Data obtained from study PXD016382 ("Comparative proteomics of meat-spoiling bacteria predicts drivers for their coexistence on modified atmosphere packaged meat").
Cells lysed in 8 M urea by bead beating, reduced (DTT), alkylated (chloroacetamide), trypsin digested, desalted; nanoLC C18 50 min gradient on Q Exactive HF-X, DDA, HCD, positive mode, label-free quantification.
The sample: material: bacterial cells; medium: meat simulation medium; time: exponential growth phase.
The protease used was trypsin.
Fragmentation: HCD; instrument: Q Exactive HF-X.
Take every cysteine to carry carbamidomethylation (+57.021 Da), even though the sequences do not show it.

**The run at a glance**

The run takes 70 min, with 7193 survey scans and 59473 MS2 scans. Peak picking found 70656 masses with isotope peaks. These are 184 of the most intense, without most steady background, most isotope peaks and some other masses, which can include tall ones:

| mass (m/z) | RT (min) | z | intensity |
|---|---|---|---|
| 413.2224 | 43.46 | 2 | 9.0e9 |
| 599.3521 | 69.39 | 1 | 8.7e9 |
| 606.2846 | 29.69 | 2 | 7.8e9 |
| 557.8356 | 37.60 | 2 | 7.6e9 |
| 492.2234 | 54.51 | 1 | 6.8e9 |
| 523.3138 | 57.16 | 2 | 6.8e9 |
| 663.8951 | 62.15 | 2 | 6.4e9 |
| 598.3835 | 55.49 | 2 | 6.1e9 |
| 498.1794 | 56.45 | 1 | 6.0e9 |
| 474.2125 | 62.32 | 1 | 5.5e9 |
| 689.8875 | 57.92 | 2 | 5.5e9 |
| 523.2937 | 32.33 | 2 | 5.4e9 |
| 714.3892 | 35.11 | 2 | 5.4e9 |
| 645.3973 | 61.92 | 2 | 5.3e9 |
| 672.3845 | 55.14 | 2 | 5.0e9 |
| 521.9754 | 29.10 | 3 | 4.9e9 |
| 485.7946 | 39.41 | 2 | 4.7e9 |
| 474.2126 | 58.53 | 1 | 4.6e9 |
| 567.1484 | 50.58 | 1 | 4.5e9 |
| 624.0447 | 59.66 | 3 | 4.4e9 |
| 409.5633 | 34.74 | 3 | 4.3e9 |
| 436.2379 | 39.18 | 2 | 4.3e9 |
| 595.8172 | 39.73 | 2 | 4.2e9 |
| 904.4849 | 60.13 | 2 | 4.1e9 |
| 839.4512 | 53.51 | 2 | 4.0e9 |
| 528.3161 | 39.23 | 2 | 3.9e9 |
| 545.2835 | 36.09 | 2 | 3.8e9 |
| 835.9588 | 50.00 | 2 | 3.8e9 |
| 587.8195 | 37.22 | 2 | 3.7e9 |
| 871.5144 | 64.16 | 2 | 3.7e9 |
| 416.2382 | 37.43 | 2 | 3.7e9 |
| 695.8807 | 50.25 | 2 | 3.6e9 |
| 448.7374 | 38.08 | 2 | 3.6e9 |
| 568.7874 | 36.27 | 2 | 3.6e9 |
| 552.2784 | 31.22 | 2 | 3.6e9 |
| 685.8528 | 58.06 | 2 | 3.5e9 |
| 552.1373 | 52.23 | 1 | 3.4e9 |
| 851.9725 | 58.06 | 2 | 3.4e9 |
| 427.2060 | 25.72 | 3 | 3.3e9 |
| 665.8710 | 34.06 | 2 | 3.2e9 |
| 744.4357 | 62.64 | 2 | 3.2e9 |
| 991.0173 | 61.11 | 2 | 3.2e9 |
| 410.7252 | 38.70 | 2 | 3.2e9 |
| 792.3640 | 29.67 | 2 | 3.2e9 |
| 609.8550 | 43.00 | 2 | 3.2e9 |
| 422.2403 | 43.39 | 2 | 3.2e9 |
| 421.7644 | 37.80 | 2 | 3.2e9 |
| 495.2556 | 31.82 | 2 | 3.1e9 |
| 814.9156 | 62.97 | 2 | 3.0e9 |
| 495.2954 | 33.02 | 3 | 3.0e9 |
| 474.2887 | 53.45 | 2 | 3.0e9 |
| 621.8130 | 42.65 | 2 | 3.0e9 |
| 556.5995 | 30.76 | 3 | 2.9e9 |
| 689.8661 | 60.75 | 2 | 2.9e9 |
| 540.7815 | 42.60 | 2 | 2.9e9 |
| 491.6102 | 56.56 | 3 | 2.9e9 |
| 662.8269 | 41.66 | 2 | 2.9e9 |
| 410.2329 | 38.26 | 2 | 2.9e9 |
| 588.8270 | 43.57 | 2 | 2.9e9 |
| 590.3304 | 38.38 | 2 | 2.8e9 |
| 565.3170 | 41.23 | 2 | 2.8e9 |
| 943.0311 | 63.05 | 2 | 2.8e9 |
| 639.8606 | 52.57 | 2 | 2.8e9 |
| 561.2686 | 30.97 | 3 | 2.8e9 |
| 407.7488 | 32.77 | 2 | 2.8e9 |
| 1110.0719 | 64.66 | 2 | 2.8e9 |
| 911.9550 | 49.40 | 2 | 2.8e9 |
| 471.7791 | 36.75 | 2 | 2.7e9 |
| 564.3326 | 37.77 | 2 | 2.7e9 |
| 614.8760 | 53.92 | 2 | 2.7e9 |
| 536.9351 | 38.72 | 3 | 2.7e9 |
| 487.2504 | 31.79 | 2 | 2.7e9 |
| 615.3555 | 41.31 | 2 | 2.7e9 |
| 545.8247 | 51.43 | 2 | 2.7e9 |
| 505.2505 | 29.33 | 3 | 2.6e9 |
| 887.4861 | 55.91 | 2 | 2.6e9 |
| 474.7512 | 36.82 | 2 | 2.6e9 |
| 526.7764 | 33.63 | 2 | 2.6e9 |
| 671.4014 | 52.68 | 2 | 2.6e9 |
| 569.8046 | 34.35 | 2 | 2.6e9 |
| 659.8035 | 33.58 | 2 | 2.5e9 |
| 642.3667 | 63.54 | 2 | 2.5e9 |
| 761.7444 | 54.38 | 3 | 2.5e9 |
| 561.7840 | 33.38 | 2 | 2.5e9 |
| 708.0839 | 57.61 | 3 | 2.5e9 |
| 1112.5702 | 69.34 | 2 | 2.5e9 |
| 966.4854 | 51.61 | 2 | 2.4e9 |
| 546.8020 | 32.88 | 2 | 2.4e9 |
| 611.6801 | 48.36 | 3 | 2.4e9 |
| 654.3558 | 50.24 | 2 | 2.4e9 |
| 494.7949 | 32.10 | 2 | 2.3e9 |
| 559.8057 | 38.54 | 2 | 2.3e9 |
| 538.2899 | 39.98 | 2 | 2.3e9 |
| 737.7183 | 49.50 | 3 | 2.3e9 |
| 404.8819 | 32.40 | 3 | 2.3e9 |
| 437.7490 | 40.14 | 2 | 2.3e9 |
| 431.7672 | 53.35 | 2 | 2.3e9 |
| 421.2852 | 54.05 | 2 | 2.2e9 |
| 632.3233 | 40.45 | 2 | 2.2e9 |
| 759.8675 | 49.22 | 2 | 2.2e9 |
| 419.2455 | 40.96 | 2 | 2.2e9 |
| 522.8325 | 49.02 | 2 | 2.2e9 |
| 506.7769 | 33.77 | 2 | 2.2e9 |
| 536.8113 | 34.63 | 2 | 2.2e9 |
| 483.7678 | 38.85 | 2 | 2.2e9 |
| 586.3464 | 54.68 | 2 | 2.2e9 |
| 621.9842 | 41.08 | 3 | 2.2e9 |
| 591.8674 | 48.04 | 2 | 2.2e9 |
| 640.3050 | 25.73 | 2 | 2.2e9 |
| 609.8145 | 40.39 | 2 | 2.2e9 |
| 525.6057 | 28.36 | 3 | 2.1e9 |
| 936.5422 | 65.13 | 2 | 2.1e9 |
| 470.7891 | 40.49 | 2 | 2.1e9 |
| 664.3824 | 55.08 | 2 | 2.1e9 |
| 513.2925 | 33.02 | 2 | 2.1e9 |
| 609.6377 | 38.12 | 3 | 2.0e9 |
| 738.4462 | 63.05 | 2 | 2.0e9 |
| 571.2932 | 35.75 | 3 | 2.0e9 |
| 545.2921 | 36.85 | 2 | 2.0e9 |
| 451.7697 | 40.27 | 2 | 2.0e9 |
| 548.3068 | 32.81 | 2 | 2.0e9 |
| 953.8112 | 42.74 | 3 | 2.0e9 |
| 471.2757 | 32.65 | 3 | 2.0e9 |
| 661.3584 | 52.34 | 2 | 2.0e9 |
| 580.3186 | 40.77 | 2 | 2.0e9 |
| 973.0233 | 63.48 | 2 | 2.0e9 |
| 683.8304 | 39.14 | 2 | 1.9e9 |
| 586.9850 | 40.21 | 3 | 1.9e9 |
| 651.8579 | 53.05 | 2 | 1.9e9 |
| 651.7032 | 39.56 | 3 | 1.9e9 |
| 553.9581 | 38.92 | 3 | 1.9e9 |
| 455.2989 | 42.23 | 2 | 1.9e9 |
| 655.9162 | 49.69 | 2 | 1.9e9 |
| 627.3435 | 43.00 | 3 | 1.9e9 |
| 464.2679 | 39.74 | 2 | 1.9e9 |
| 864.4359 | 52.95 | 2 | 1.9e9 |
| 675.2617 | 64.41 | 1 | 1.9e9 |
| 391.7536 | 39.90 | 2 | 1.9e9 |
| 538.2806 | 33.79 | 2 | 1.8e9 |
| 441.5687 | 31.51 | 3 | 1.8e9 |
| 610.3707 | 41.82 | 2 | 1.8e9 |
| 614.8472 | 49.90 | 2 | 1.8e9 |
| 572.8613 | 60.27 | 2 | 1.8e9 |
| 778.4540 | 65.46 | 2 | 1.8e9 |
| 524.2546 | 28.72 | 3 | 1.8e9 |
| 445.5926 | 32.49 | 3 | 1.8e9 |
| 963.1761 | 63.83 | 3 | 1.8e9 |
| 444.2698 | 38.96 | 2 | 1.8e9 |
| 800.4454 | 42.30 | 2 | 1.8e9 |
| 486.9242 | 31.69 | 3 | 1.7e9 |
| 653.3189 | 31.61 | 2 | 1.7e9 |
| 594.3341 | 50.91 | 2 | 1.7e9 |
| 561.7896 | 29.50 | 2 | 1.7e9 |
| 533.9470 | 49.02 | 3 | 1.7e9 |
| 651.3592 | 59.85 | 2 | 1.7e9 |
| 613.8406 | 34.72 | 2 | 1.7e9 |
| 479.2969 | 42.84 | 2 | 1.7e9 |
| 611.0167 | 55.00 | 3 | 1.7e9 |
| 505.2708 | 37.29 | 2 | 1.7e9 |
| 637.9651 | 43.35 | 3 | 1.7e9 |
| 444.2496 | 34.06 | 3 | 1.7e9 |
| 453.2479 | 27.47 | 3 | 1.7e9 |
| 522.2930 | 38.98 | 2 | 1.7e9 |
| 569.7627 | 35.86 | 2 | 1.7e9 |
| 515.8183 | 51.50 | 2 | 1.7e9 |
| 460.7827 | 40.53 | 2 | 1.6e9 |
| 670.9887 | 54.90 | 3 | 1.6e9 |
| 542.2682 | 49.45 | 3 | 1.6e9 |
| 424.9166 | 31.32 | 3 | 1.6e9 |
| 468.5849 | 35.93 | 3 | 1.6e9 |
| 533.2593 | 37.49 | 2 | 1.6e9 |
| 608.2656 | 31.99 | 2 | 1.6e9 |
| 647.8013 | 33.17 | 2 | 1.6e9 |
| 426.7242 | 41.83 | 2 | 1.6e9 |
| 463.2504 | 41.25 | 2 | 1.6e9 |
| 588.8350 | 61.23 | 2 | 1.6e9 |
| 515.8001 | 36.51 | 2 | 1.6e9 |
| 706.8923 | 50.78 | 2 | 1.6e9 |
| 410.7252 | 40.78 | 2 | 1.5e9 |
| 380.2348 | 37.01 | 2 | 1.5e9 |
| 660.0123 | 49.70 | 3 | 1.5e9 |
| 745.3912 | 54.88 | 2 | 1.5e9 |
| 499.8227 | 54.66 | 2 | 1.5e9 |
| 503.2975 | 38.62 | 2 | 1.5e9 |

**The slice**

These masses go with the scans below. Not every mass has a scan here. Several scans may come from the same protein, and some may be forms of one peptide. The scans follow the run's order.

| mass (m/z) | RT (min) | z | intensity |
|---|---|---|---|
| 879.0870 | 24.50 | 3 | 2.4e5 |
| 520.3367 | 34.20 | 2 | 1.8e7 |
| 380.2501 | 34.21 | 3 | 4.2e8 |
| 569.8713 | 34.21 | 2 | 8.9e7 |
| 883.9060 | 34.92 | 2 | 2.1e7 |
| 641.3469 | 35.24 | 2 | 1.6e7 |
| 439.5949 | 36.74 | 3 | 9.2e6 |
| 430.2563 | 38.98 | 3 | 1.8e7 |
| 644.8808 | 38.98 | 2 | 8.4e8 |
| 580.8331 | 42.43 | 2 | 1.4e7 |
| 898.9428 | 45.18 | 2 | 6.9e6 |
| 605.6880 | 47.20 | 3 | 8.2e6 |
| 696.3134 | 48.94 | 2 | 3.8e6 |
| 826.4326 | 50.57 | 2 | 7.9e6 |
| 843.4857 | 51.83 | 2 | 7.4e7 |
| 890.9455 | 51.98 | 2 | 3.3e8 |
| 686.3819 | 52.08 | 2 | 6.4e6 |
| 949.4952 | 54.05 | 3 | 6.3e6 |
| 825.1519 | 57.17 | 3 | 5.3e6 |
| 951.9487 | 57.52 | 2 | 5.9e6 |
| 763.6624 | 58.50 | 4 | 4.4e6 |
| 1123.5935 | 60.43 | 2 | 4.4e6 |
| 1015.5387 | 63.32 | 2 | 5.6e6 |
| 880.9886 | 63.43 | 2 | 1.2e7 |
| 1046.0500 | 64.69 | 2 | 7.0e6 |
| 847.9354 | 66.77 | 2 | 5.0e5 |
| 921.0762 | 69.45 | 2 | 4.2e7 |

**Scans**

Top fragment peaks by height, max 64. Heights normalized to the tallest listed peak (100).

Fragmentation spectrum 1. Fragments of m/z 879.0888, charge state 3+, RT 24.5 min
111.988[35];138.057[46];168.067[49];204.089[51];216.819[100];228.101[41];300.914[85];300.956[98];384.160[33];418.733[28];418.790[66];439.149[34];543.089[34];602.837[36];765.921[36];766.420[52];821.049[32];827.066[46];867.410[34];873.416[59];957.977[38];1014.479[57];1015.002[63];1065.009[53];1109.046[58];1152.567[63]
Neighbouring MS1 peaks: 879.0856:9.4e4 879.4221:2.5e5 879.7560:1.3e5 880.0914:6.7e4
Assignments: nothing assigned
ID: unknown

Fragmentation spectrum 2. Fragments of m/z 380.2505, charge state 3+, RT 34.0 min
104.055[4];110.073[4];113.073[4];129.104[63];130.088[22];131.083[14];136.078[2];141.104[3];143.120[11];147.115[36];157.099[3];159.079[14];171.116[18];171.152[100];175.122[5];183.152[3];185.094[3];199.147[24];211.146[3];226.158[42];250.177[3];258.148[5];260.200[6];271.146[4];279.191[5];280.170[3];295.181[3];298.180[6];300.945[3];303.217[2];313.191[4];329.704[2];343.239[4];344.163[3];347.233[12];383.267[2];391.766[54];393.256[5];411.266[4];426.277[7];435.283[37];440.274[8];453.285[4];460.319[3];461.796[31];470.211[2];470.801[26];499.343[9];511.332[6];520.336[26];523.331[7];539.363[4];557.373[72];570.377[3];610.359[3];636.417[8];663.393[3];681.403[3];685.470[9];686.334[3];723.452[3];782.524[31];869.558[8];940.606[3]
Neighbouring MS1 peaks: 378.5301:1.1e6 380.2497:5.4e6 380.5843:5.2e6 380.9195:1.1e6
Assignments:
147.115	y1
260.200	y2
347.233	y3
460.319	y4
557.373	y5
279.191	y5++
685.470	y6
343.239	y6++
782.524	y7
391.766	y7++
869.558	y8
435.283	y8++
470.801	y9++
520.336	y10++
199.147	b2
440.274	b9++
129.104	y1-H2O
130.088	y1-NH3
539.363	y5-H2O
426.277	y8-H2O++
461.796	y9-H2O++
511.332	y10-H2O++
171.152	a2
131.083	AS-CO internal
143.120	VA-CO internal
157.099	SP-CO internal
159.079	AS internal
171.116	VA internal
183.152	PI-CO internal
185.094	SP internal
211.146	PI internal
226.158	PK internal
258.148	VAS internal
280.170	PIS-H2O internal
295.181	SPK-H2O internal
298.180	PIS internal
313.191	SPK internal
411.266	PISI internal
523.331	PKPIS internal
636.417	PKPISI internal
ID: VVASPKPISIK 99%
Protein: Carbamate kinase (arcC, A0AAW8RBD1)

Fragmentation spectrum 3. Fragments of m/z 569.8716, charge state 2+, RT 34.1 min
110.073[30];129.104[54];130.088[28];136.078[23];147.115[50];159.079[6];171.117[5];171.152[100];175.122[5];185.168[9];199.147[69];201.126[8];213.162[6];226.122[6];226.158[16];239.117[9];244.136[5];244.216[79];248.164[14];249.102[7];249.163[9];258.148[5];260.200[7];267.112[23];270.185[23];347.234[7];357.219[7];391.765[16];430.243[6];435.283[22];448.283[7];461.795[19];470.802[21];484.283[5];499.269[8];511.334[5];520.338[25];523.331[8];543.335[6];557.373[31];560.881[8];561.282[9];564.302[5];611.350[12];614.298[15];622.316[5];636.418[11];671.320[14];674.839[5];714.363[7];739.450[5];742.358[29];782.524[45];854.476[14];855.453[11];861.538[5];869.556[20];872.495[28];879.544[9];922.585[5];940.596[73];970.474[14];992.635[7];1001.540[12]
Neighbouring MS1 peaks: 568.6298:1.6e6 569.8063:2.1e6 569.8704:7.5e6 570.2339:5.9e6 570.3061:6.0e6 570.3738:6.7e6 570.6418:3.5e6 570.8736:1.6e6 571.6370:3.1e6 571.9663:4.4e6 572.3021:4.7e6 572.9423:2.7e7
Same neutral mass as scan 2, at another charge and at about the same time. The peaks in common include scan 2's y3, y5, y7, y7++, y8, y8++, y9++ and y10++.
Assignments:
147.115	y1
260.200	y2
347.234	y3
557.373	y5
782.524	y7
391.765	y7++
869.556	y8
435.283	y8++
940.596	y9
470.802	y9++
520.338	y10++
199.147	b2
270.185	b3
357.219	b4
879.544	b9
992.635	b10
129.104	y1-H2O
130.088	y1-NH3
922.585	y9-H2O
461.795	y9-H2O++
511.334	y10-H2O++
861.538	b9-H2O
171.152	a2
159.079	AS internal
171.117	VA internal
201.126	IS internal
226.158	PK internal
258.148	VAS internal
523.331	PKPIS internal
636.418	PKPISI internal
ID: VVASPKPISIK 99%
Protein: Carbamate kinase (arcC, A0AAW8RBD1)
Probably mixed in: HESLELPASR/2 at m/z 569.80, with y1 175.122, b2 267.112, y4 430.243, y5 543.335, y8 872.495, y9 1001.540

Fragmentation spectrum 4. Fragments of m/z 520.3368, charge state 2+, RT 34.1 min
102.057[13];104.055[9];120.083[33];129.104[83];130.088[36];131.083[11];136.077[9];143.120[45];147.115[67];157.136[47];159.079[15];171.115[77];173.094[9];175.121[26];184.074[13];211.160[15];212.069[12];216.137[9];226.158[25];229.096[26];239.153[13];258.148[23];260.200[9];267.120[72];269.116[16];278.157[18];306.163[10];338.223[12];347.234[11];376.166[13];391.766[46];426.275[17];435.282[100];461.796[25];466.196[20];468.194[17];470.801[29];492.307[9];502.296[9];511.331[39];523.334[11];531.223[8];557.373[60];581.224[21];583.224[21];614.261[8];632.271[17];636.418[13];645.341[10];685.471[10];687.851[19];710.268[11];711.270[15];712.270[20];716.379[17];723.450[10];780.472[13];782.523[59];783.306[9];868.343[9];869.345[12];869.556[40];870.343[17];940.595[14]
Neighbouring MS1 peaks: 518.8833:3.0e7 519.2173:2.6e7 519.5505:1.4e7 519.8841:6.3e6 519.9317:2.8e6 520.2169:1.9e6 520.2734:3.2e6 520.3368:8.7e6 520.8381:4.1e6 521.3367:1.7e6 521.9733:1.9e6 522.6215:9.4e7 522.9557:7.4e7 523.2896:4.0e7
Against scan 3, this peptide measures about 99.07 Da lighter. The two peak together, so the shorter may have broken off the longer in the ion source. Shared peaks include scan 3's y3, y5, y7, y7++, y8, y8++, y9 and y9++. Shifted by that mass: that scan's b3 to 171.115 (b2 here), b4 to 258.148 (b3 here), b9 to 780.472 (b8 here).
Assignments:
147.115	y1
260.200	y2
347.234	y3
557.373	y5
685.471	y6
782.523	y7
391.766	y7++
869.556	y8
435.282	y8++
940.595	y9
470.801	y9++
171.115	b2
258.148	b3
780.472	b8
129.104	y1-H2O
130.088	y1-NH3
426.275	y8-H2O++
461.796	y9-H2O++
143.120	a2
511.331	precursor-H2O++
131.083	AS-CO internal
159.079	AS internal
226.158	PK internal
523.334	PKPIS internal
636.418	PKPISI internal
ID: VASPKPISIK 99%
Protein: Carbamate kinase (arcC, A0AAW8RBD1)

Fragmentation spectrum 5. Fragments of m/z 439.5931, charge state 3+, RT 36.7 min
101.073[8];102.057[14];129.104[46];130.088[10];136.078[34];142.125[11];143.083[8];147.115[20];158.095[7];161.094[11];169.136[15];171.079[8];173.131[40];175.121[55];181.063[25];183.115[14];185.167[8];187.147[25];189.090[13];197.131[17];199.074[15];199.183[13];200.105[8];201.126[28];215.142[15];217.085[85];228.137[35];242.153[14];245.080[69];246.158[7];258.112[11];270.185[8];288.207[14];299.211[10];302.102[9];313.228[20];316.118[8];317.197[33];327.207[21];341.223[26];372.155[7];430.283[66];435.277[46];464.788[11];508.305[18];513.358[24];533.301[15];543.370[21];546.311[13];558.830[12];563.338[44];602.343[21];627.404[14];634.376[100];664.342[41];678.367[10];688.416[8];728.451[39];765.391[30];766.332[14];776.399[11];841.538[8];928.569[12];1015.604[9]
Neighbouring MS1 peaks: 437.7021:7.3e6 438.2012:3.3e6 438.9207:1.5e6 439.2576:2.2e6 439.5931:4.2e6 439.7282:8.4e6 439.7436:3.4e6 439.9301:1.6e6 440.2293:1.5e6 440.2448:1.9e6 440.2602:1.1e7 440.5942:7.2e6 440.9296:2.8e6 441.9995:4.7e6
Assignments:
175.121	y1
513.358	y4
627.404	y5
728.451	y6
841.538	y7
928.569	y8
464.788	y8++
1015.604	y9
508.305	y9++
558.830	y10++
602.343	y11++
201.126	b2
158.095	y1-NH3
183.115	b2-H2O
173.131	a2
ID: ISTSSITNPIKR 90%
Protein: MarR family transcriptional regulator (CKN69_05925, A0A2R8A379)
Probably mixed in: DEAQFIR/2 at m/z 439.73, with b2 245.080, y2 288.207, b3 316.118, y3 435.277, y4 563.338, y5 634.376

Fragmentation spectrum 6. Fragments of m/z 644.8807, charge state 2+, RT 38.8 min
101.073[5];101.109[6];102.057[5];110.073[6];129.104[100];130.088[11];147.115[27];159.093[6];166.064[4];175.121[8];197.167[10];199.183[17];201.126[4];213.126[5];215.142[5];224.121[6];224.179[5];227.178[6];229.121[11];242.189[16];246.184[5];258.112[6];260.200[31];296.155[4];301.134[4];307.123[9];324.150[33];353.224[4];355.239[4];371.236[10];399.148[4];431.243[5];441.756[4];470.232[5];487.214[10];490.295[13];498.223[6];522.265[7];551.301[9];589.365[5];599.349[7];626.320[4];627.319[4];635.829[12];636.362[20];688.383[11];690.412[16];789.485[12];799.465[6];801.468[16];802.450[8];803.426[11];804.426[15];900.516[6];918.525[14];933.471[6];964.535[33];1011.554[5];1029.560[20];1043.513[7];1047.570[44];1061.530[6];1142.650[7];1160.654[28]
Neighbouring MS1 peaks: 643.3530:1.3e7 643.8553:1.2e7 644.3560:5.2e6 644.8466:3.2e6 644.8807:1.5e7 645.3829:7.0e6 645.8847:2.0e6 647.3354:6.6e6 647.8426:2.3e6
Assignments:
147.115	y1
260.200	y2
490.295	y4
589.365	y5
690.412	y6
789.485	y7
918.525	y8
1047.570	y9
1160.654	y10
242.189	b2
371.236	b3
599.349	b5
799.465	b7
900.516	b8
1029.560	b9
1142.650	b10
129.104	y1-H2O
130.088	y1-NH3
224.179	b2-H2O
353.224	b3-H2O
441.756	b8-H2O++
1011.554	b9-H2O
101.109	a1
636.362	precursor-NH3++
201.126	VT internal
229.121	EV internal
102.057	imm(E)
ID: KLEEVTVTELK 99%
Protein: Carbamate kinase (arcC, A0AAW8RBD1)
Probably mixed in: WHYIGNLQTR/2 at m/z 644.34, with y1 175.121, b2 324.150, b3 487.214, y6 688.383, y7 801.468, y8 964.535

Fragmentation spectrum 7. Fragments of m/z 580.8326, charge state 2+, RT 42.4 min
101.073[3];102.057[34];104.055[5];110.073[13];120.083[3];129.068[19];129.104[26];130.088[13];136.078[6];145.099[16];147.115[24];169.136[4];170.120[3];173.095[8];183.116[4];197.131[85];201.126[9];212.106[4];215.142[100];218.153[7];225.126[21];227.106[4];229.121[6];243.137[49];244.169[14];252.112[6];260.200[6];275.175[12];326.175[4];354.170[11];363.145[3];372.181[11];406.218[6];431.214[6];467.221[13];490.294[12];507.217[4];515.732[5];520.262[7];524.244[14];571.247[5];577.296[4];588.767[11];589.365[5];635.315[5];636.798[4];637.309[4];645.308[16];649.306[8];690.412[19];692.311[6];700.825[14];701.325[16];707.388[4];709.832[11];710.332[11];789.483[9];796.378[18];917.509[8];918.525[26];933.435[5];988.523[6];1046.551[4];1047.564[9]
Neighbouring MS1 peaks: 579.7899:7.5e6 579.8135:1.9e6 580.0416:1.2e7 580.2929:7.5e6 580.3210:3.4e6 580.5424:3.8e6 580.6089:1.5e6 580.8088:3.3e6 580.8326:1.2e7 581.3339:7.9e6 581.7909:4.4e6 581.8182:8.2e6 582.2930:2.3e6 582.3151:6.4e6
Relative to scan 6, this peptide measures about 128.10 Da lighter. Recurring here: scan 6's y1, y2, y4, y5, y6, y7, y8 and y9. Moved by the same mass: that scan's b3 to 243.137 (b2 here).
Assignments:
147.115	y1
260.200	y2
490.294	y4
589.365	y5
690.412	y6
789.483	y7
918.525	y8
1047.564	y9
243.137	b2
372.181	b3
129.104	y1-H2O
130.088	y1-NH3
225.126	b2-H2O
354.170	b3-H2O
215.142	a2
102.057	imm(E)
ID: LEEVTVTELK 99%
Protein: Carbamate kinase (arcC, A0AAW8RBD1)

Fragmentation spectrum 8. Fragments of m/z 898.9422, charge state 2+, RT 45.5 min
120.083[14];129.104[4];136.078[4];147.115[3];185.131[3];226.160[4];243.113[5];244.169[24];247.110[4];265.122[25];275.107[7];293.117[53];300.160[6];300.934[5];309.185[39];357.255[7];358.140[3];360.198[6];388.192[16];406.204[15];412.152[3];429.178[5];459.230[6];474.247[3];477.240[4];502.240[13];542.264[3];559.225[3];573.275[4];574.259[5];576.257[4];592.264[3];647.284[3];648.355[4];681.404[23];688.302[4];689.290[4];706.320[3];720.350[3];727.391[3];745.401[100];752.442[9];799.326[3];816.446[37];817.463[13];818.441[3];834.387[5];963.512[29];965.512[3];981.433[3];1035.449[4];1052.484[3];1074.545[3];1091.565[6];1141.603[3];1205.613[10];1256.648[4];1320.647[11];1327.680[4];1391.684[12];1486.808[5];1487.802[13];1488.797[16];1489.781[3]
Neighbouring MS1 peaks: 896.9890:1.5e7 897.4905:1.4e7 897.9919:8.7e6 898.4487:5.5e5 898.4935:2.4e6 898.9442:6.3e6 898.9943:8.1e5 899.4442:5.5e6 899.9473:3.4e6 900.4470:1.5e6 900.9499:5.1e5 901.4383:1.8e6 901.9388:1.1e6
Assignments:
147.115	y1
244.169	y2
357.255	y3
648.355	y6
745.401	y7
816.446	y8
963.512	y9
1091.565	y10
1205.613	y11
1320.647	y12
1391.684	y13
293.117	b2
406.204	b3
477.240	b4
592.264	b5
706.320	b6
981.433	b8
1052.484	b9
129.104	y1-H2O
226.160	y2-H2O
681.404	y7-CH4SO
727.391	y7-H2O
752.442	y8-CH4SO
1074.545	y10-NH3
1256.648	y12-CH4SO
1327.680	y13-CH4SO
275.107	b2-H2O
388.192	b3-H2O
459.230	b4-H2O
574.259	b5-H2O
688.302	b6-H2O
689.290	b6-NH3
1035.449	b9-NH3
265.122	a2
185.131	IA internal
243.113	NQ internal
300.160	IAD internal
358.140	DNQ internal
429.178	ADNQ internal
502.240	PGSM(ox)L internal
120.083	imm(F)
136.078	imm(Y)
ID: EYIADNQFAPGSM(ox)LPK 99%
Protein: Carbamate kinase (arcC, A0AAW8RBD1)

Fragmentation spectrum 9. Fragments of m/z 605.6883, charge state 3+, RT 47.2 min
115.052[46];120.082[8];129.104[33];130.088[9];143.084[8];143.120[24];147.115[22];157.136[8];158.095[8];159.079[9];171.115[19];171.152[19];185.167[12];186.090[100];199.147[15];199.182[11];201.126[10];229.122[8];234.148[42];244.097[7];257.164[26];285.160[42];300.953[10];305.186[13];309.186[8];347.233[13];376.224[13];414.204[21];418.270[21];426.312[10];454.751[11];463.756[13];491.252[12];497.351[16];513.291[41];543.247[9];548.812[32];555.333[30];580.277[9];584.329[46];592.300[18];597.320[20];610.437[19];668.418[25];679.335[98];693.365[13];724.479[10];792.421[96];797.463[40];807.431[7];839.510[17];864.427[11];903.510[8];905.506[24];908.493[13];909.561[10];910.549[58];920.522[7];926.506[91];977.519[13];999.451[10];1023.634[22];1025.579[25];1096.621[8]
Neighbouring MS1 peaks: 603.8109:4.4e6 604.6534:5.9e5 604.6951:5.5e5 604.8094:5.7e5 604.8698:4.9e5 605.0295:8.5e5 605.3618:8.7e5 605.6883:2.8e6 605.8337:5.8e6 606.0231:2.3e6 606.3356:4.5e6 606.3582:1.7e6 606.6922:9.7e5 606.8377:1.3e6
Assignments:
147.115	y1
305.186	y3
376.224	y4
491.252	y5
592.300	y6
679.335	y7
792.421	y8
905.506	y9
426.312	b4
497.351	b5
610.437	b6
724.479	b8
839.510	b9
910.549	b10
1023.634	b11
129.104	y1-H2O
130.088	y1-NH3
201.126	y2-NH3
244.097	GN(deam)A internal
ID: KVVVALGGN(deam)AILSTDASAK 98%
Protein: Carbamate kinase (arcC, A0AAW8RBD1)

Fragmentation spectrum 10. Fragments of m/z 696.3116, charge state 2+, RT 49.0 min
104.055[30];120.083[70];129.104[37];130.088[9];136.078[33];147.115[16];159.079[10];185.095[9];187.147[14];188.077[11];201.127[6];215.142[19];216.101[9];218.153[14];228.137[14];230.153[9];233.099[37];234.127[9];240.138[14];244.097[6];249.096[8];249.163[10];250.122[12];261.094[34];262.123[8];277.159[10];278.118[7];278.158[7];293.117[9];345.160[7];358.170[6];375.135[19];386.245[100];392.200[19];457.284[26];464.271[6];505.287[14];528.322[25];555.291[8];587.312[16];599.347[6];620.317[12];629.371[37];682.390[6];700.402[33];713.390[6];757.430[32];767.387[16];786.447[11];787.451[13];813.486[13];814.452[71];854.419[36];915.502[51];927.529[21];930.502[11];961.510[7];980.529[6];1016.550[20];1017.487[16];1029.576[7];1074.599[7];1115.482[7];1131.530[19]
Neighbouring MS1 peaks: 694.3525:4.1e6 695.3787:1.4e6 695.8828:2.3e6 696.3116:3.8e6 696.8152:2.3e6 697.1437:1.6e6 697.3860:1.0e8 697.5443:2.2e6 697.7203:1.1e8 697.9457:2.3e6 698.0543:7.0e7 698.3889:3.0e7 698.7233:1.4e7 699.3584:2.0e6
Assignments:
147.115	y1
278.158	y2
392.200	y3
505.287	y4
620.317	y5
767.387	y6
854.419	y7
1017.487	y8
1131.530	y9
261.094	b2
375.135	b3
129.104	y1-H2O
130.088	y1-NH3
233.099	a2
104.055	imm(M)
120.083	imm(F)
136.078	imm(Y)
ID: MENYSFDINMK 99%
Protein: MarR family transcriptional regulator (CKN69_05925, A0A2R8A379)

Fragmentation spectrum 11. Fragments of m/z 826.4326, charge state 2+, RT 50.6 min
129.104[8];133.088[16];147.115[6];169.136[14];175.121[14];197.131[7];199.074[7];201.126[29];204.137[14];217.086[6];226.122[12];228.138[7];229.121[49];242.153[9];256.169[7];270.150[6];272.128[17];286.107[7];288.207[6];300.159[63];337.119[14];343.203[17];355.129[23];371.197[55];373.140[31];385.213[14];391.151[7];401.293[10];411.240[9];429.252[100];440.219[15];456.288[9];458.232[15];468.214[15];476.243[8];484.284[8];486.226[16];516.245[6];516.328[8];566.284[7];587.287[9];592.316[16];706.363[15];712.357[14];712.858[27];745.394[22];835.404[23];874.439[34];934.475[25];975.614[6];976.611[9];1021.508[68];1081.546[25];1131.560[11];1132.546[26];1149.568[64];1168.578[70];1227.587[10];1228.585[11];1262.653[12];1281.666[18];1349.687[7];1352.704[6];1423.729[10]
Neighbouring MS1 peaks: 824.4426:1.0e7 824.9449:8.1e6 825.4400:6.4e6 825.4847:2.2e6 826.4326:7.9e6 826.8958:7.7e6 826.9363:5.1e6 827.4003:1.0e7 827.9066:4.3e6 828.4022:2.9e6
Assignments:
147.115	y1
204.137	y2
429.252	y4
592.316	y5
706.363	y6
835.404	y7
934.475	y8
1081.546	y9
1168.578	y10
1281.666	y11
1352.704	y12
1423.729	y13
229.121	b2
300.159	b3
371.197	b4
484.284	b5
129.104	y1-H2O
411.240	y4-H2O
201.126	a2
343.203	a4
456.288	a5
226.122	PQ internal
256.169	AAI internal
272.128	EAA internal
385.213	EAAI internal
ID: VEAAISFVENYPQGK 99%
Protein: Carbamate kinase (arcC, A0AAW8RBD1)
Probably mixed in: ESSSIQFENDDLLR/2 at m/z 826.90, with y1 175.121, b2 217.086, y2 288.207, b4 391.151, y3 401.293, y6 745.394, y7 874.439, y8 1021.508, y9 1149.568, y10 1262.653, y11 1349.687

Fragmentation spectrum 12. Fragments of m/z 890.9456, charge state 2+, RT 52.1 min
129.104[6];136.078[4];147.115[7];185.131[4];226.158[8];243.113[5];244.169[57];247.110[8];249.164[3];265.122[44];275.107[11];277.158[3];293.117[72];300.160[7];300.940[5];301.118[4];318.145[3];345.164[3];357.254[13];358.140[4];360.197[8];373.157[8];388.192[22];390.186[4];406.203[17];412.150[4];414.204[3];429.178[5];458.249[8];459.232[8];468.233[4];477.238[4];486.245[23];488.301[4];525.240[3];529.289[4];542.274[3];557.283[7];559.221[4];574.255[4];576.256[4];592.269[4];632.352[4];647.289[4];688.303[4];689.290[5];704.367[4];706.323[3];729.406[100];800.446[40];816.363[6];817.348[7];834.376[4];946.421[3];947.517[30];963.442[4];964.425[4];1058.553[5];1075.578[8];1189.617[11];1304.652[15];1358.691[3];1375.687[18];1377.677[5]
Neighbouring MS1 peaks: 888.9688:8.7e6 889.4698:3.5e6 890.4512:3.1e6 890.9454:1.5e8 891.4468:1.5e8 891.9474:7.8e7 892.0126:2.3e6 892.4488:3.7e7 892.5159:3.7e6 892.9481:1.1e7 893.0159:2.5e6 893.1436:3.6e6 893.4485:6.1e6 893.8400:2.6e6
Against scan 8, the neutral mass is about 15.99 Da lighter. Shared peaks include scan 8's b2, b3, b4, b5, y1, y2 and y3. Moved by the same mass: that scan's y6 to 632.352, y7 to 729.406, y8 to 800.446, y9 to 947.517, y10 to 1075.578.
Assignments:
147.115	y1
244.169	y2
357.254	y3
488.301	y4
632.352	y6
729.406	y7
800.446	y8
947.517	y9
1075.578	y10
1189.617	y11
1304.652	y12
1375.687	y13
293.117	b2
406.203	b3
477.238	b4
592.269	b5
834.376	b7
129.104	y1-H2O
226.158	y2-H2O
1058.553	y10-NH3
529.289	y10-H2O++
275.107	b2-H2O
388.192	b3-H2O
459.232	b4-H2O
574.255	b5-H2O
688.303	b6-H2O
689.290	b6-NH3
816.363	b7-H2O
817.348	b7-NH3
963.442	b8-H2O
964.425	b8-NH3
265.122	a2
185.131	IA internal
243.113	NQ internal
249.164	YI-CO internal
277.158	YI internal
300.160	IAD internal
301.118	ADN internal
358.140	DNQ internal
373.157	PGSM internal
390.186	NQF internal
414.204	IADN internal
429.178	ADNQ internal
486.245	PGSML internal
136.078	imm(Y)
ID: EYIADNQFAPGSMLPK 99%
Protein: Carbamate kinase (arcC, A0AAW8RBD1)

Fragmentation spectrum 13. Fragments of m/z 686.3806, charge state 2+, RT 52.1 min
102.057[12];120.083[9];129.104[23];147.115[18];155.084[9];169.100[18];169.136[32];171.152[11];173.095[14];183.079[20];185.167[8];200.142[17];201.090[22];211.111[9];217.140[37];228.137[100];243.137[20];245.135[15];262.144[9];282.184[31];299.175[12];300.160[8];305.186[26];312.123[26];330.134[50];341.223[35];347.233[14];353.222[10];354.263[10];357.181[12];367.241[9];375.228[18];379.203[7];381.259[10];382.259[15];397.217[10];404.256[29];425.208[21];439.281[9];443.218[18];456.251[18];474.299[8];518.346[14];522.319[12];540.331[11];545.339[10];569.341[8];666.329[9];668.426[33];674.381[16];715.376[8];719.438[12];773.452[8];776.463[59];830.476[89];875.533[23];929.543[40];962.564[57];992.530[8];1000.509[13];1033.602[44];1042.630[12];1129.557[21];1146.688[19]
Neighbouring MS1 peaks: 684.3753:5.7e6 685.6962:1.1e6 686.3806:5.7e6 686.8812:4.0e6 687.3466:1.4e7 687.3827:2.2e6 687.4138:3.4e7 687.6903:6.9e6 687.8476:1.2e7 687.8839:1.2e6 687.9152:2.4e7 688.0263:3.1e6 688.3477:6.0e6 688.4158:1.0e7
Assignments:
147.115	y1
262.144	y2
375.228	y3
474.299	y4
545.339	y5
674.381	y6
773.452	y7
830.476	y8
929.543	y9
1042.630	y10
201.090	b2
330.134	b3
443.218	b4
129.104	y1-H2O
183.079	b2-H2O
312.123	b3-H2O
425.208	b4-H2O
102.057	a1
173.095	a2
300.160	VEA internal
357.181	GVEA internal
ID: EAELVGVEAVIDK 99%
Protein: Carbamate kinase (arcC, A0AAW8RBD1)

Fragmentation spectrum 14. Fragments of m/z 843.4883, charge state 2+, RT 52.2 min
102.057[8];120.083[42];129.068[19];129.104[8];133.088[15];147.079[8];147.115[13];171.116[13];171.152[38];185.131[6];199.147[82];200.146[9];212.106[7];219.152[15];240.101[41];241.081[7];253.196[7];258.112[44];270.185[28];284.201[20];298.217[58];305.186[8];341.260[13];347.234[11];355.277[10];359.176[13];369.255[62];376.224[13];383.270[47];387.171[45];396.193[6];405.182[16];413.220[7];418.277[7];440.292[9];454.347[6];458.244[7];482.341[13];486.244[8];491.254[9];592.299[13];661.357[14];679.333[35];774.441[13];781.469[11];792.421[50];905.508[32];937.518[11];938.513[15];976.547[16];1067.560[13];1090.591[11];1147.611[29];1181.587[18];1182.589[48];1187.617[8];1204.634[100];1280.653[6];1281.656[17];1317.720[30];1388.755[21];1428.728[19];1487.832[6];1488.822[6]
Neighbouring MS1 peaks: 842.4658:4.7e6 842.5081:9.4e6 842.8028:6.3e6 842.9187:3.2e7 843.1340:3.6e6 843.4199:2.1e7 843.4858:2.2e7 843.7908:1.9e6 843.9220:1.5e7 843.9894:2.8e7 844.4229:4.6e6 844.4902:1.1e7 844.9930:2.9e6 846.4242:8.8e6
Compared with scan 9, this peptide measures about 129.08 Da lighter. The peaks in common include that scan's y1, y3, y4, y5, y6, y7, y8 and y9. Shifted by that mass: scan 9's b10 to 781.469 (b9 here).
Assignments:
147.115	y1
305.186	y3
376.224	y4
491.254	y5
592.299	y6
679.333	y7
792.421	y8
905.508	y9
976.547	y10
1090.591	y11
1147.611	y12
1204.634	y13
1317.720	y14
1388.755	y15
1487.832	y16
199.147	b2
298.217	b3
369.255	b4
482.341	b5
781.469	b9
129.104	y1-H2O
1187.617	y13-NH3
171.152	a2
341.260	a4
454.347	a5
171.116	VA internal
185.131	AL internal
270.185	VVA internal
284.201	VAL internal
383.270	VVAL internal
ID: VVVALGGNAILSTDASAK 99%
Protein: Carbamate kinase (arcC, A0AAW8RBD1)
Probably mixed in: EQFVDEYLNEASIK/2 at m/z 842.92, with b2 258.112, y3 347.234, b3 405.182, y6 661.357, y7 774.441, y8 937.518, y10 1181.587, y11 1280.653

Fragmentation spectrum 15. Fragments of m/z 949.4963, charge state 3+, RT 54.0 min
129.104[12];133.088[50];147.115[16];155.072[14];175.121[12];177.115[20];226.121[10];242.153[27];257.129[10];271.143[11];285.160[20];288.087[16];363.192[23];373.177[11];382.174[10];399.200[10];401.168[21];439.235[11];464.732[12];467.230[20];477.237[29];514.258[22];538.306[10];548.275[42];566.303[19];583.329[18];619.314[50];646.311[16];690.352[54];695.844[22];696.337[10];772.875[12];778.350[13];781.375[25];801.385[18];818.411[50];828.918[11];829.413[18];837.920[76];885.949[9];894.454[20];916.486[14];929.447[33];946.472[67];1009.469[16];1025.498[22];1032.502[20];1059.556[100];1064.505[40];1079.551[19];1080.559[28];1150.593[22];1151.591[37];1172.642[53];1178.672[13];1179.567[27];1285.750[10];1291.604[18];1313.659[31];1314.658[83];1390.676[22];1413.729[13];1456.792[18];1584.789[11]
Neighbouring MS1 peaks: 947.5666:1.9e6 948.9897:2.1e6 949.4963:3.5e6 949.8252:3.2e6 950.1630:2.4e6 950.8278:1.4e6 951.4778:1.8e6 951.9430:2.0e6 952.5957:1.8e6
Assignments:
147.115	y1
363.192	y3
477.237	y4
548.275	y5
619.314	y6
690.352	y7
818.411	y8
946.472	y9
1059.556	y10
1172.642	y11
1456.792	y14
288.087	b3
401.168	b4
514.258	b5
1009.469	b10
1291.604	b13
646.311	b13++
1390.676	b14
695.844	b14++
781.375	b16++
837.920	b17++
894.454	b18++
129.104	y1-H2O
801.385	y8-NH3
929.447	y9-NH3
464.732	y9-H2O++
828.918	b17-H2O++
829.413	b17-NH3++
885.949	b18-NH3++
373.177	a4
226.121	PQ internal
242.153	LQ internal
257.129	QQ internal
271.143	VGN internal
285.160	QVG internal
ID: GDDLIVSHGN(deam)GPQVGNLLLQQAAANSEK 90%
Protein: Carbamate kinase (arcC, A0AAW8RBD1)

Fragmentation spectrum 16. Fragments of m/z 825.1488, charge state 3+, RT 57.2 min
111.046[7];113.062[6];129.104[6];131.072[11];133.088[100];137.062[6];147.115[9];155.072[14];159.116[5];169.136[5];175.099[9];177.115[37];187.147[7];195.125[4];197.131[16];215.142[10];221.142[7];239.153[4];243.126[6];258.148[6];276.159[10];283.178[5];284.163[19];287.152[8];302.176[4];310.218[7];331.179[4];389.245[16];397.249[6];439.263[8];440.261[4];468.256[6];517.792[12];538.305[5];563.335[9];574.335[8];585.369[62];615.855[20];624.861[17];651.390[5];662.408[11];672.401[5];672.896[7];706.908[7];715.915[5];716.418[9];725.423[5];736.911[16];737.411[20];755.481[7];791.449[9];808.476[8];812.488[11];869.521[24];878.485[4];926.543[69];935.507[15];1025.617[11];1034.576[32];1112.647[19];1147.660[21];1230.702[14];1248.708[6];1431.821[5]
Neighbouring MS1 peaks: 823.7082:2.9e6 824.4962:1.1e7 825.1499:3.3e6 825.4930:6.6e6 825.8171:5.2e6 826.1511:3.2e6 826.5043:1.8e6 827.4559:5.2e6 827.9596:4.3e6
Assignments:
147.115	y1
276.159	y2
389.245	y3
195.125	y3++
585.369	y5
755.481	y7
869.521	y9
926.543	y10
1025.617	y11
1112.647	y12
563.335	b5
662.408	b6
791.449	b7
878.485	b8
935.507	b9
468.256	b9++
1034.576	b10
517.792	b10++
1147.660	b11
574.335	b11++
1248.708	b12
624.861	b12++
129.104	y1-H2O
258.148	y2-H2O
1230.702	b12-H2O
615.855	b12-H2O++
672.401	b13-H2O++
715.915	b14-H2O++
169.136	PV-CO internal
187.147	LT-CO internal
197.131	PV internal
215.142	LT internal
284.163	TIS-H2O internal
302.176	TIS internal
310.218	IPV internal
439.263	PVIE internal
716.418	b14-H2O++ M+1
ID: VVNHLVESGVLTISVGGGGIPVIEK 99%
Protein: Carbamate kinase (arcC, A0AAW8RBD1)

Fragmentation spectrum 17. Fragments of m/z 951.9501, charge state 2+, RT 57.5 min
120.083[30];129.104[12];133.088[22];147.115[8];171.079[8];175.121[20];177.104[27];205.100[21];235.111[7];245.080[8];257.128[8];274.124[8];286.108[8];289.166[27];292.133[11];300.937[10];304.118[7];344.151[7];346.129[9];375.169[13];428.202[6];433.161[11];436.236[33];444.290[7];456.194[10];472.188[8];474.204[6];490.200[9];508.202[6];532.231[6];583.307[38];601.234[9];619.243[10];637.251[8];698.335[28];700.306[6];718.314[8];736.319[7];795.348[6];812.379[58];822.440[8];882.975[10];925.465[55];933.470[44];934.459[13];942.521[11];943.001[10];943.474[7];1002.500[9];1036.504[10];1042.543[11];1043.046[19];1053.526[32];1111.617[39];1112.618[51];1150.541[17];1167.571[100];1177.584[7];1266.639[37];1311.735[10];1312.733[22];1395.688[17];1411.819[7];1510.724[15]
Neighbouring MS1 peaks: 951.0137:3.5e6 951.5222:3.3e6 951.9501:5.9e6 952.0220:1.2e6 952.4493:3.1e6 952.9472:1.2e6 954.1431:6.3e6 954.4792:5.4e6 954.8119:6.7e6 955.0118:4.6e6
Assignments:
175.121	y1
289.166	y2
436.236	y3
583.307	y4
698.335	y5
812.379	y6
925.465	y7
1053.526	y8
1167.571	y9
1266.639	y10
1395.688	y11
1510.724	y12
205.100	b2
292.133	b3
637.251	b6
736.319	b7
795.348	y6-NH3
1036.504	y8-NH3
1150.541	y9-NH3
274.124	b3-H2O
375.169	b4-H2O
490.200	b5-H2O
619.243	b6-H2O
718.314	b7-H2O
177.104	a2
235.111	FS internal
245.080	DE internal
286.108	STD-H2O internal
304.118	STD internal
344.151	DEV internal
346.129	TDE internal
433.161	STDE internal
120.083	imm(F)
ID: GFSTDEVNQLNDFFNR 99%
Protein: MarR family transcriptional regulator (CKN69_05925, A0A2R8A379)
Probably mixed in: QGASFVSIPQDVIDSPIK/2 at m/z 951.02, with y1 147.115, b3 257.128, y4 444.290, y10 1111.617, y12 1311.735

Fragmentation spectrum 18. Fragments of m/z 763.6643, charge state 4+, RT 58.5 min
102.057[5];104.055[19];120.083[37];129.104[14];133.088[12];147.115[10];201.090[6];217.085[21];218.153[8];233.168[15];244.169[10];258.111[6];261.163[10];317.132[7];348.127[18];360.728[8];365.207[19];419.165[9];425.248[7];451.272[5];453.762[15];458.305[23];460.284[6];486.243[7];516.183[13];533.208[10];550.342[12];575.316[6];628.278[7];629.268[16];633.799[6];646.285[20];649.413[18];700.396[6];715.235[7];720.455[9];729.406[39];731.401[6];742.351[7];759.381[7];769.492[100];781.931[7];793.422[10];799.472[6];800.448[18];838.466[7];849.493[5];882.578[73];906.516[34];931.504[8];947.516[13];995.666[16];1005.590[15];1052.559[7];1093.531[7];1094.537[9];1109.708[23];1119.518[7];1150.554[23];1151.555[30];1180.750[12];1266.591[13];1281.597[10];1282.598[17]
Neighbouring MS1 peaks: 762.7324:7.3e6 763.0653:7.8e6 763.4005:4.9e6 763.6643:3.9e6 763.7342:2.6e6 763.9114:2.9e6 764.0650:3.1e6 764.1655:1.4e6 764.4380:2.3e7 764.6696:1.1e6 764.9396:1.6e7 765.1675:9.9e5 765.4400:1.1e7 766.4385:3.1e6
Assignments:
147.115	y1
244.169	y2
729.406	y7
365.207	y7++
800.448	y8
947.516	y9
700.396	b6
799.472	b7
781.931	b13++
838.466	b14++
931.504	b16++
1052.559	b18++
129.104	y1-H2O
486.243	PGSML internal
102.057	imm(E)
104.055	imm(M)
120.083	imm(F)
ID: KLEEVTVTELKEYIADNQFAPGSMLPK as its M+1 isotope 90%
Protein: Carbamate kinase (arcC, A0AAW8RBD1)

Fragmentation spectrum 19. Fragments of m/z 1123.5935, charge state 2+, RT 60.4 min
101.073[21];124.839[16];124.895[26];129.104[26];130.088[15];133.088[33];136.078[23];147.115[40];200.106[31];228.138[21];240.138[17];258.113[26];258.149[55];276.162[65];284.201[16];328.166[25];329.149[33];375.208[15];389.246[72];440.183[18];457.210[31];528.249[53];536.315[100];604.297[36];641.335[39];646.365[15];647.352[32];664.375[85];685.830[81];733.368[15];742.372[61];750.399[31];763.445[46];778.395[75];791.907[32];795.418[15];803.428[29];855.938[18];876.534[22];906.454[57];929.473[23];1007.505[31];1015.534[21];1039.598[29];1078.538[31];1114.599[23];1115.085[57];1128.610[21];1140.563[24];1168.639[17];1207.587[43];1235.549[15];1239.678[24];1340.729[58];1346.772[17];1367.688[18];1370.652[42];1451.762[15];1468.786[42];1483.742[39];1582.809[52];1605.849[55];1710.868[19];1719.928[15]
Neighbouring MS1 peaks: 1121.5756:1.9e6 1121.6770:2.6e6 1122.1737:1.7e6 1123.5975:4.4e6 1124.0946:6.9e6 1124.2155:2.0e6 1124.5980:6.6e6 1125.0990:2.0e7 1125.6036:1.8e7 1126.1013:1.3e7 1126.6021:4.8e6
Assignments:
147.115	y1
276.162	y2
389.246	y3
536.315	y4
664.375	y5
763.445	y6
876.534	y7
1039.598	y8
1168.639	y9
1239.678	y10
1340.729	y11
1468.786	y12
1605.849	y13
803.428	y13++
200.106	b2
328.166	b3
457.210	b4
528.249	b5
641.335	b6
778.395	b7
906.454	b8
1007.505	b9
1078.538	b10
1207.587	b11
604.297	b11++
1370.652	b12
685.830	b12++
1483.742	b13
742.372	b13++
1582.809	b14
791.907	b14++
1710.868	b15
855.938	b15++
929.473	b16++
129.104	y1-H2O
130.088	y1-NH3
258.149	y2-H2O
646.365	y5-H2O
647.352	y5-NH3
1451.762	y12-NH3
1015.534	y17-NH3++
440.183	b4-NH3
733.368	b13-H2O++
750.399	a7
1115.085	precursor-NH3++
228.138	VQ internal
258.113	QE internal
329.149	QEA internal
375.208	VQF internal
101.073	imm(Q)
136.078	imm(Y)
ID: AQQEALHQTAEYLVQFIEK 99%
Protein: Carbamate kinase (arcC, A0AAW8RBD1)

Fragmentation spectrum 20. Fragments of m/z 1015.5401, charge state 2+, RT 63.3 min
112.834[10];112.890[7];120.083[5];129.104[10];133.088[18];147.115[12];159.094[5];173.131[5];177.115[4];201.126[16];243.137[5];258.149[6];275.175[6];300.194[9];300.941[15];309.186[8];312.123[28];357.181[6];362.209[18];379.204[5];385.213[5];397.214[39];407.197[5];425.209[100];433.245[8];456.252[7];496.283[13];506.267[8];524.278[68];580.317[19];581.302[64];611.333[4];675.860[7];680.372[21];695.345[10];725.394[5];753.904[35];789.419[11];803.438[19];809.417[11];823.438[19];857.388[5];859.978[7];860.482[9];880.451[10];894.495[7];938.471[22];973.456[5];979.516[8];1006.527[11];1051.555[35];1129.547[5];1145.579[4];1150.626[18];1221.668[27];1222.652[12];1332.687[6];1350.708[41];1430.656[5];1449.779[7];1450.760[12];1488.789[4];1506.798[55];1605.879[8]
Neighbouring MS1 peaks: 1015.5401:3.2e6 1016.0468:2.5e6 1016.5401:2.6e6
Assignments:
147.115	y1
275.175	y2
362.209	y3
433.245	y4
580.317	y5
695.345	y6
823.438	y7
938.471	y8
1051.555	y9
1150.626	y10
1221.668	y11
611.333	y11++
1350.708	y12
675.860	y12++
1449.779	y13
725.394	y13++
1506.798	y14
753.904	y14++
1605.879	y15
803.438	y15++
859.978	y16++
312.123	b3
425.209	b4
524.278	b5
581.302	b6
680.372	b7
809.417	b8
880.451	b9
979.516	b10
1450.760	b14
129.104	y1-H2O
258.149	y2-NH3
1332.687	y12-H2O
1488.789	y14-H2O
407.197	b4-H2O
506.267	b5-H2O
397.214	a4
496.283	a5
1006.527	precursor-H2O++
243.137	EL internal
357.181	GVEA internal
385.213	VGVE internal
120.083	imm(F)
860.482	y16++ M+1
ID: (pyro)-EAELVGVEAVIDKDFASQK 75%
Protein: Carbamate kinase (arcC, A0AAW8RBD1), if the peptide is right

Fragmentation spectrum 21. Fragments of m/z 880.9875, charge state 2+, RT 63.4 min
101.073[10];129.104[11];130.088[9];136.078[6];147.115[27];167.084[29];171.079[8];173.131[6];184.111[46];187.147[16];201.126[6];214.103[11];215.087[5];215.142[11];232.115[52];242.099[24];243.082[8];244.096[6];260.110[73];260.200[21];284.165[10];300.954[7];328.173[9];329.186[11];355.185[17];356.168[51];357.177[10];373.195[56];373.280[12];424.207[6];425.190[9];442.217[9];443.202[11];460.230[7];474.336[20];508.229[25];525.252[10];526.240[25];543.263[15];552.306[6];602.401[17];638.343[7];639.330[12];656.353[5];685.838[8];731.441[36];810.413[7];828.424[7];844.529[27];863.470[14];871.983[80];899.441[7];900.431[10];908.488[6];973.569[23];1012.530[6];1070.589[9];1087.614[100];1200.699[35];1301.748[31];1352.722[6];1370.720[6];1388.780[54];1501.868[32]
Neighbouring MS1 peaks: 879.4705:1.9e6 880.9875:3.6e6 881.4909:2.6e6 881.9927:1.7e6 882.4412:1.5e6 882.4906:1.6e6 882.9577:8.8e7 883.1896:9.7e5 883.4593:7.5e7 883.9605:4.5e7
Assignments:
147.115	y1
260.200	y2
474.336	y4
602.401	y5
731.441	y6
844.529	y7
973.569	y8
1087.614	y9
1200.699	y10
1301.748	y11
1388.780	y12
1501.868	y13
260.110	b2
373.195	b3
460.230	b4
129.104	y1-H2O
130.088	y1-NH3
1070.589	y9-NH3
242.099	b2-H2O
243.082	b2-NH3
355.185	b3-H2O
356.168	b3-NH3
442.217	b4-H2O
443.202	b4-NH3
543.263	b5-H2O
656.353	b6-H2O
899.441	b8-H2O
900.431	b8-NH3
1012.530	b9-H2O
101.073	a1
232.115	a2
871.983	precursor-H2O++
173.131	LS-CO internal
187.147	TI-CO internal
201.126	LS internal
215.142	TI internal
244.096	NE internal
329.186	TIN internal
ID: QMLSTINEIEQTLIK 99%
Protein: MarR family transcriptional regulator (CKN69_05925, A0A2R8A379)

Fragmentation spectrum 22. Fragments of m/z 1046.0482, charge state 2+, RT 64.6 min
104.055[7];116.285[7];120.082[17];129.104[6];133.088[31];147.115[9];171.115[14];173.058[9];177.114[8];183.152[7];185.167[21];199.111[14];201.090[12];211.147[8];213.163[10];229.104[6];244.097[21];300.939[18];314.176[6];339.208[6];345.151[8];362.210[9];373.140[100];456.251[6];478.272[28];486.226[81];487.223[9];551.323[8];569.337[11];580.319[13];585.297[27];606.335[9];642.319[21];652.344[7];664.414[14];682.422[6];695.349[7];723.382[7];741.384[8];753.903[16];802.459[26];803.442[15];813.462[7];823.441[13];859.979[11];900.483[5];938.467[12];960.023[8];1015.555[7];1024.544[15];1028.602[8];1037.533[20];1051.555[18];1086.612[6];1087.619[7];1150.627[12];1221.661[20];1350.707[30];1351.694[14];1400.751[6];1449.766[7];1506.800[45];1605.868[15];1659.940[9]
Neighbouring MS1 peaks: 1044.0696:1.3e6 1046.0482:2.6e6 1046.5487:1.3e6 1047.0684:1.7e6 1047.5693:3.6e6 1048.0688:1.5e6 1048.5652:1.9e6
Assignments:
147.115	y1
362.210	y3
580.319	y5
695.349	y6
823.441	y7
938.467	y8
1051.555	y9
1150.627	y10
1221.661	y11
1350.707	y12
1449.766	y13
1506.800	y14
753.903	y14++
1605.868	y15
803.442	y15++
859.979	y16++
960.023	y18++
173.058	b1
244.097	b2
373.140	b3
486.226	b4
585.297	b5
642.319	b6
741.384	b7
129.104	y1-H2O
723.382	b7-H2O
1037.533	precursor-NH3++
171.115	AV internal
185.167	LV-CO internal
201.090	AE internal
213.163	LV internal
314.176	AEL internal
120.082	imm(F)
ID: (carb)-EAELVGVEAVIDKDFASQK 90%
Protein: Carbamate kinase (arcC, A0AAW8RBD1)

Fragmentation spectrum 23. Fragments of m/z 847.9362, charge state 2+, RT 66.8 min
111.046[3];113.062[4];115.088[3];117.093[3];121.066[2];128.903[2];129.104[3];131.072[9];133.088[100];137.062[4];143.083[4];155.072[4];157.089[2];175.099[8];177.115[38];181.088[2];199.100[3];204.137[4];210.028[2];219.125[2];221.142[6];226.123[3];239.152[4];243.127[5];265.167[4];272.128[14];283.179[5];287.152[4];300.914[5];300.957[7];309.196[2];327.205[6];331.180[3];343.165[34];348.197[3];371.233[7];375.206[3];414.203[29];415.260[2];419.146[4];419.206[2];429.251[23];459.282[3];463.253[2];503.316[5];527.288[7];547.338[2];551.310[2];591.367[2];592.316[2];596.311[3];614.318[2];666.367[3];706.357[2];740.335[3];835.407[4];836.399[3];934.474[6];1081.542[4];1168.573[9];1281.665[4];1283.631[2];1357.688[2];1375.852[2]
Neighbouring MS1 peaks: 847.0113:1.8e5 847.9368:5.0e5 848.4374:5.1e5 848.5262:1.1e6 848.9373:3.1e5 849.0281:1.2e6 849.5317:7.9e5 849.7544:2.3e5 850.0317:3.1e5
Against scan 11, the neutral mass is about 43.01 Da heavier. Shared peaks include that scan's y4, y5, y6, y7, y8, y9, y10 and y11. Shifted by that mass: scan 11's b2 to 272.128, b3 to 343.165, b4 to 414.203, b5 to 527.288.
Assignments:
204.137	y2
429.251	y4
592.316	y5
706.357	y6
835.407	y7
934.474	y8
1081.542	y9
1168.573	y10
1281.665	y11
143.083	b1
272.128	b2
343.165	b3
414.203	b4
527.288	b5
614.318	b6
129.104	y1-H2O
596.311	b6-H2O
115.088	a1
348.197	ISF internal
ID: (carb)-VEAAISFVENYPQGK 90%
Protein: Carbamate kinase (arcC, A0AAW8RBD1)

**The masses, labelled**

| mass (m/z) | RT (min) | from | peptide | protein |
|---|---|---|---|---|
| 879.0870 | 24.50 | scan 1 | not assigned | - |
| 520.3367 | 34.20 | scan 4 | VASPKPISIK | arcC |
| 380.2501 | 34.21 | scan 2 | VVASPKPISIK | arcC |
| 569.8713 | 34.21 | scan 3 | VVASPKPISIK | arcC |
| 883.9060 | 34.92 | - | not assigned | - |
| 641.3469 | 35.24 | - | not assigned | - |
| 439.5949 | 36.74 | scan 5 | ISTSSITNPIKR | MarR family transcriptional regulator (A0A2R8A379) |
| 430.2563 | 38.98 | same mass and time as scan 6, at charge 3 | KLEEVTVTELK | arcC |
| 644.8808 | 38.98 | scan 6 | KLEEVTVTELK | arcC |
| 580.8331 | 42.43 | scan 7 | LEEVTVTELK | arcC |
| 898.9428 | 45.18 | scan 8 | EYIADNQFAPGSM(ox)LPK | arcC |
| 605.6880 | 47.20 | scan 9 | KVVVALGGN(deam)AILSTDASAK | arcC |
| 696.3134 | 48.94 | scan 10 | MENYSFDINMK | MarR family transcriptional regulator (A0A2R8A379) |
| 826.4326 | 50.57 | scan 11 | VEAAISFVENYPQGK | arcC |
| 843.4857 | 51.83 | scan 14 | VVVALGGNAILSTDASAK | arcC |
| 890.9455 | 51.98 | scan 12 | EYIADNQFAPGSMLPK | arcC |
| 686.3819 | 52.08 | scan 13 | EAELVGVEAVIDK | arcC |
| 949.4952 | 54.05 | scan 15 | GDDLIVSHGN(deam)GPQVGNLLLQQAAANSEK | arcC |
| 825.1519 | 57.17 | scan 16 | VVNHLVESGVLTISVGGGGIPVIEK | arcC |
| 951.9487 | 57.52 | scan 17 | GFSTDEVNQLNDFFNR | MarR family transcriptional regulator (A0A2R8A379) |
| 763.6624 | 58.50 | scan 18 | KLEEVTVTELKEYIADNQFAPGSMLPK as its M+1 isotope | arcC |
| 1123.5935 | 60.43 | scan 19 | AQQEALHQTAEYLVQFIEK | arcC |
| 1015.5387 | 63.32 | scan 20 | (pyro)-EAELVGVEAVIDKDFASQK (uncertain) | arcC, if the peptide is right |
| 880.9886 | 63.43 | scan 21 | QMLSTINEIEQTLIK | MarR family transcriptional regulator (A0A2R8A379) |
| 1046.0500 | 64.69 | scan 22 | (carb)-EAELVGVEAVIDKDFASQK | arcC |
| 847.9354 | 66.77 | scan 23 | (carb)-VEAAISFVENYPQGK | arcC |
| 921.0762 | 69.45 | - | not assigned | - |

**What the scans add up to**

- Scans 2, 3, 4, 6, 7, 8, 9, 11, 12, 13, 14, 15, 16, 18, 19, 22 and 23: 14 peptides of Carbamate kinase (arcC, A0AAW8RBD1). These scans cover residues 5-70, 162-172, 176-219 and 249-290 of its 314 residues. Scan 20 may belong here too.
- Scans 5, 10, 17 and 21: 4 peptides of MarR family transcriptional regulator (CKN69_05925, A0A2R8A379). These scans cover residues 1-11, 60-71 and 104-134 of its 170 residues.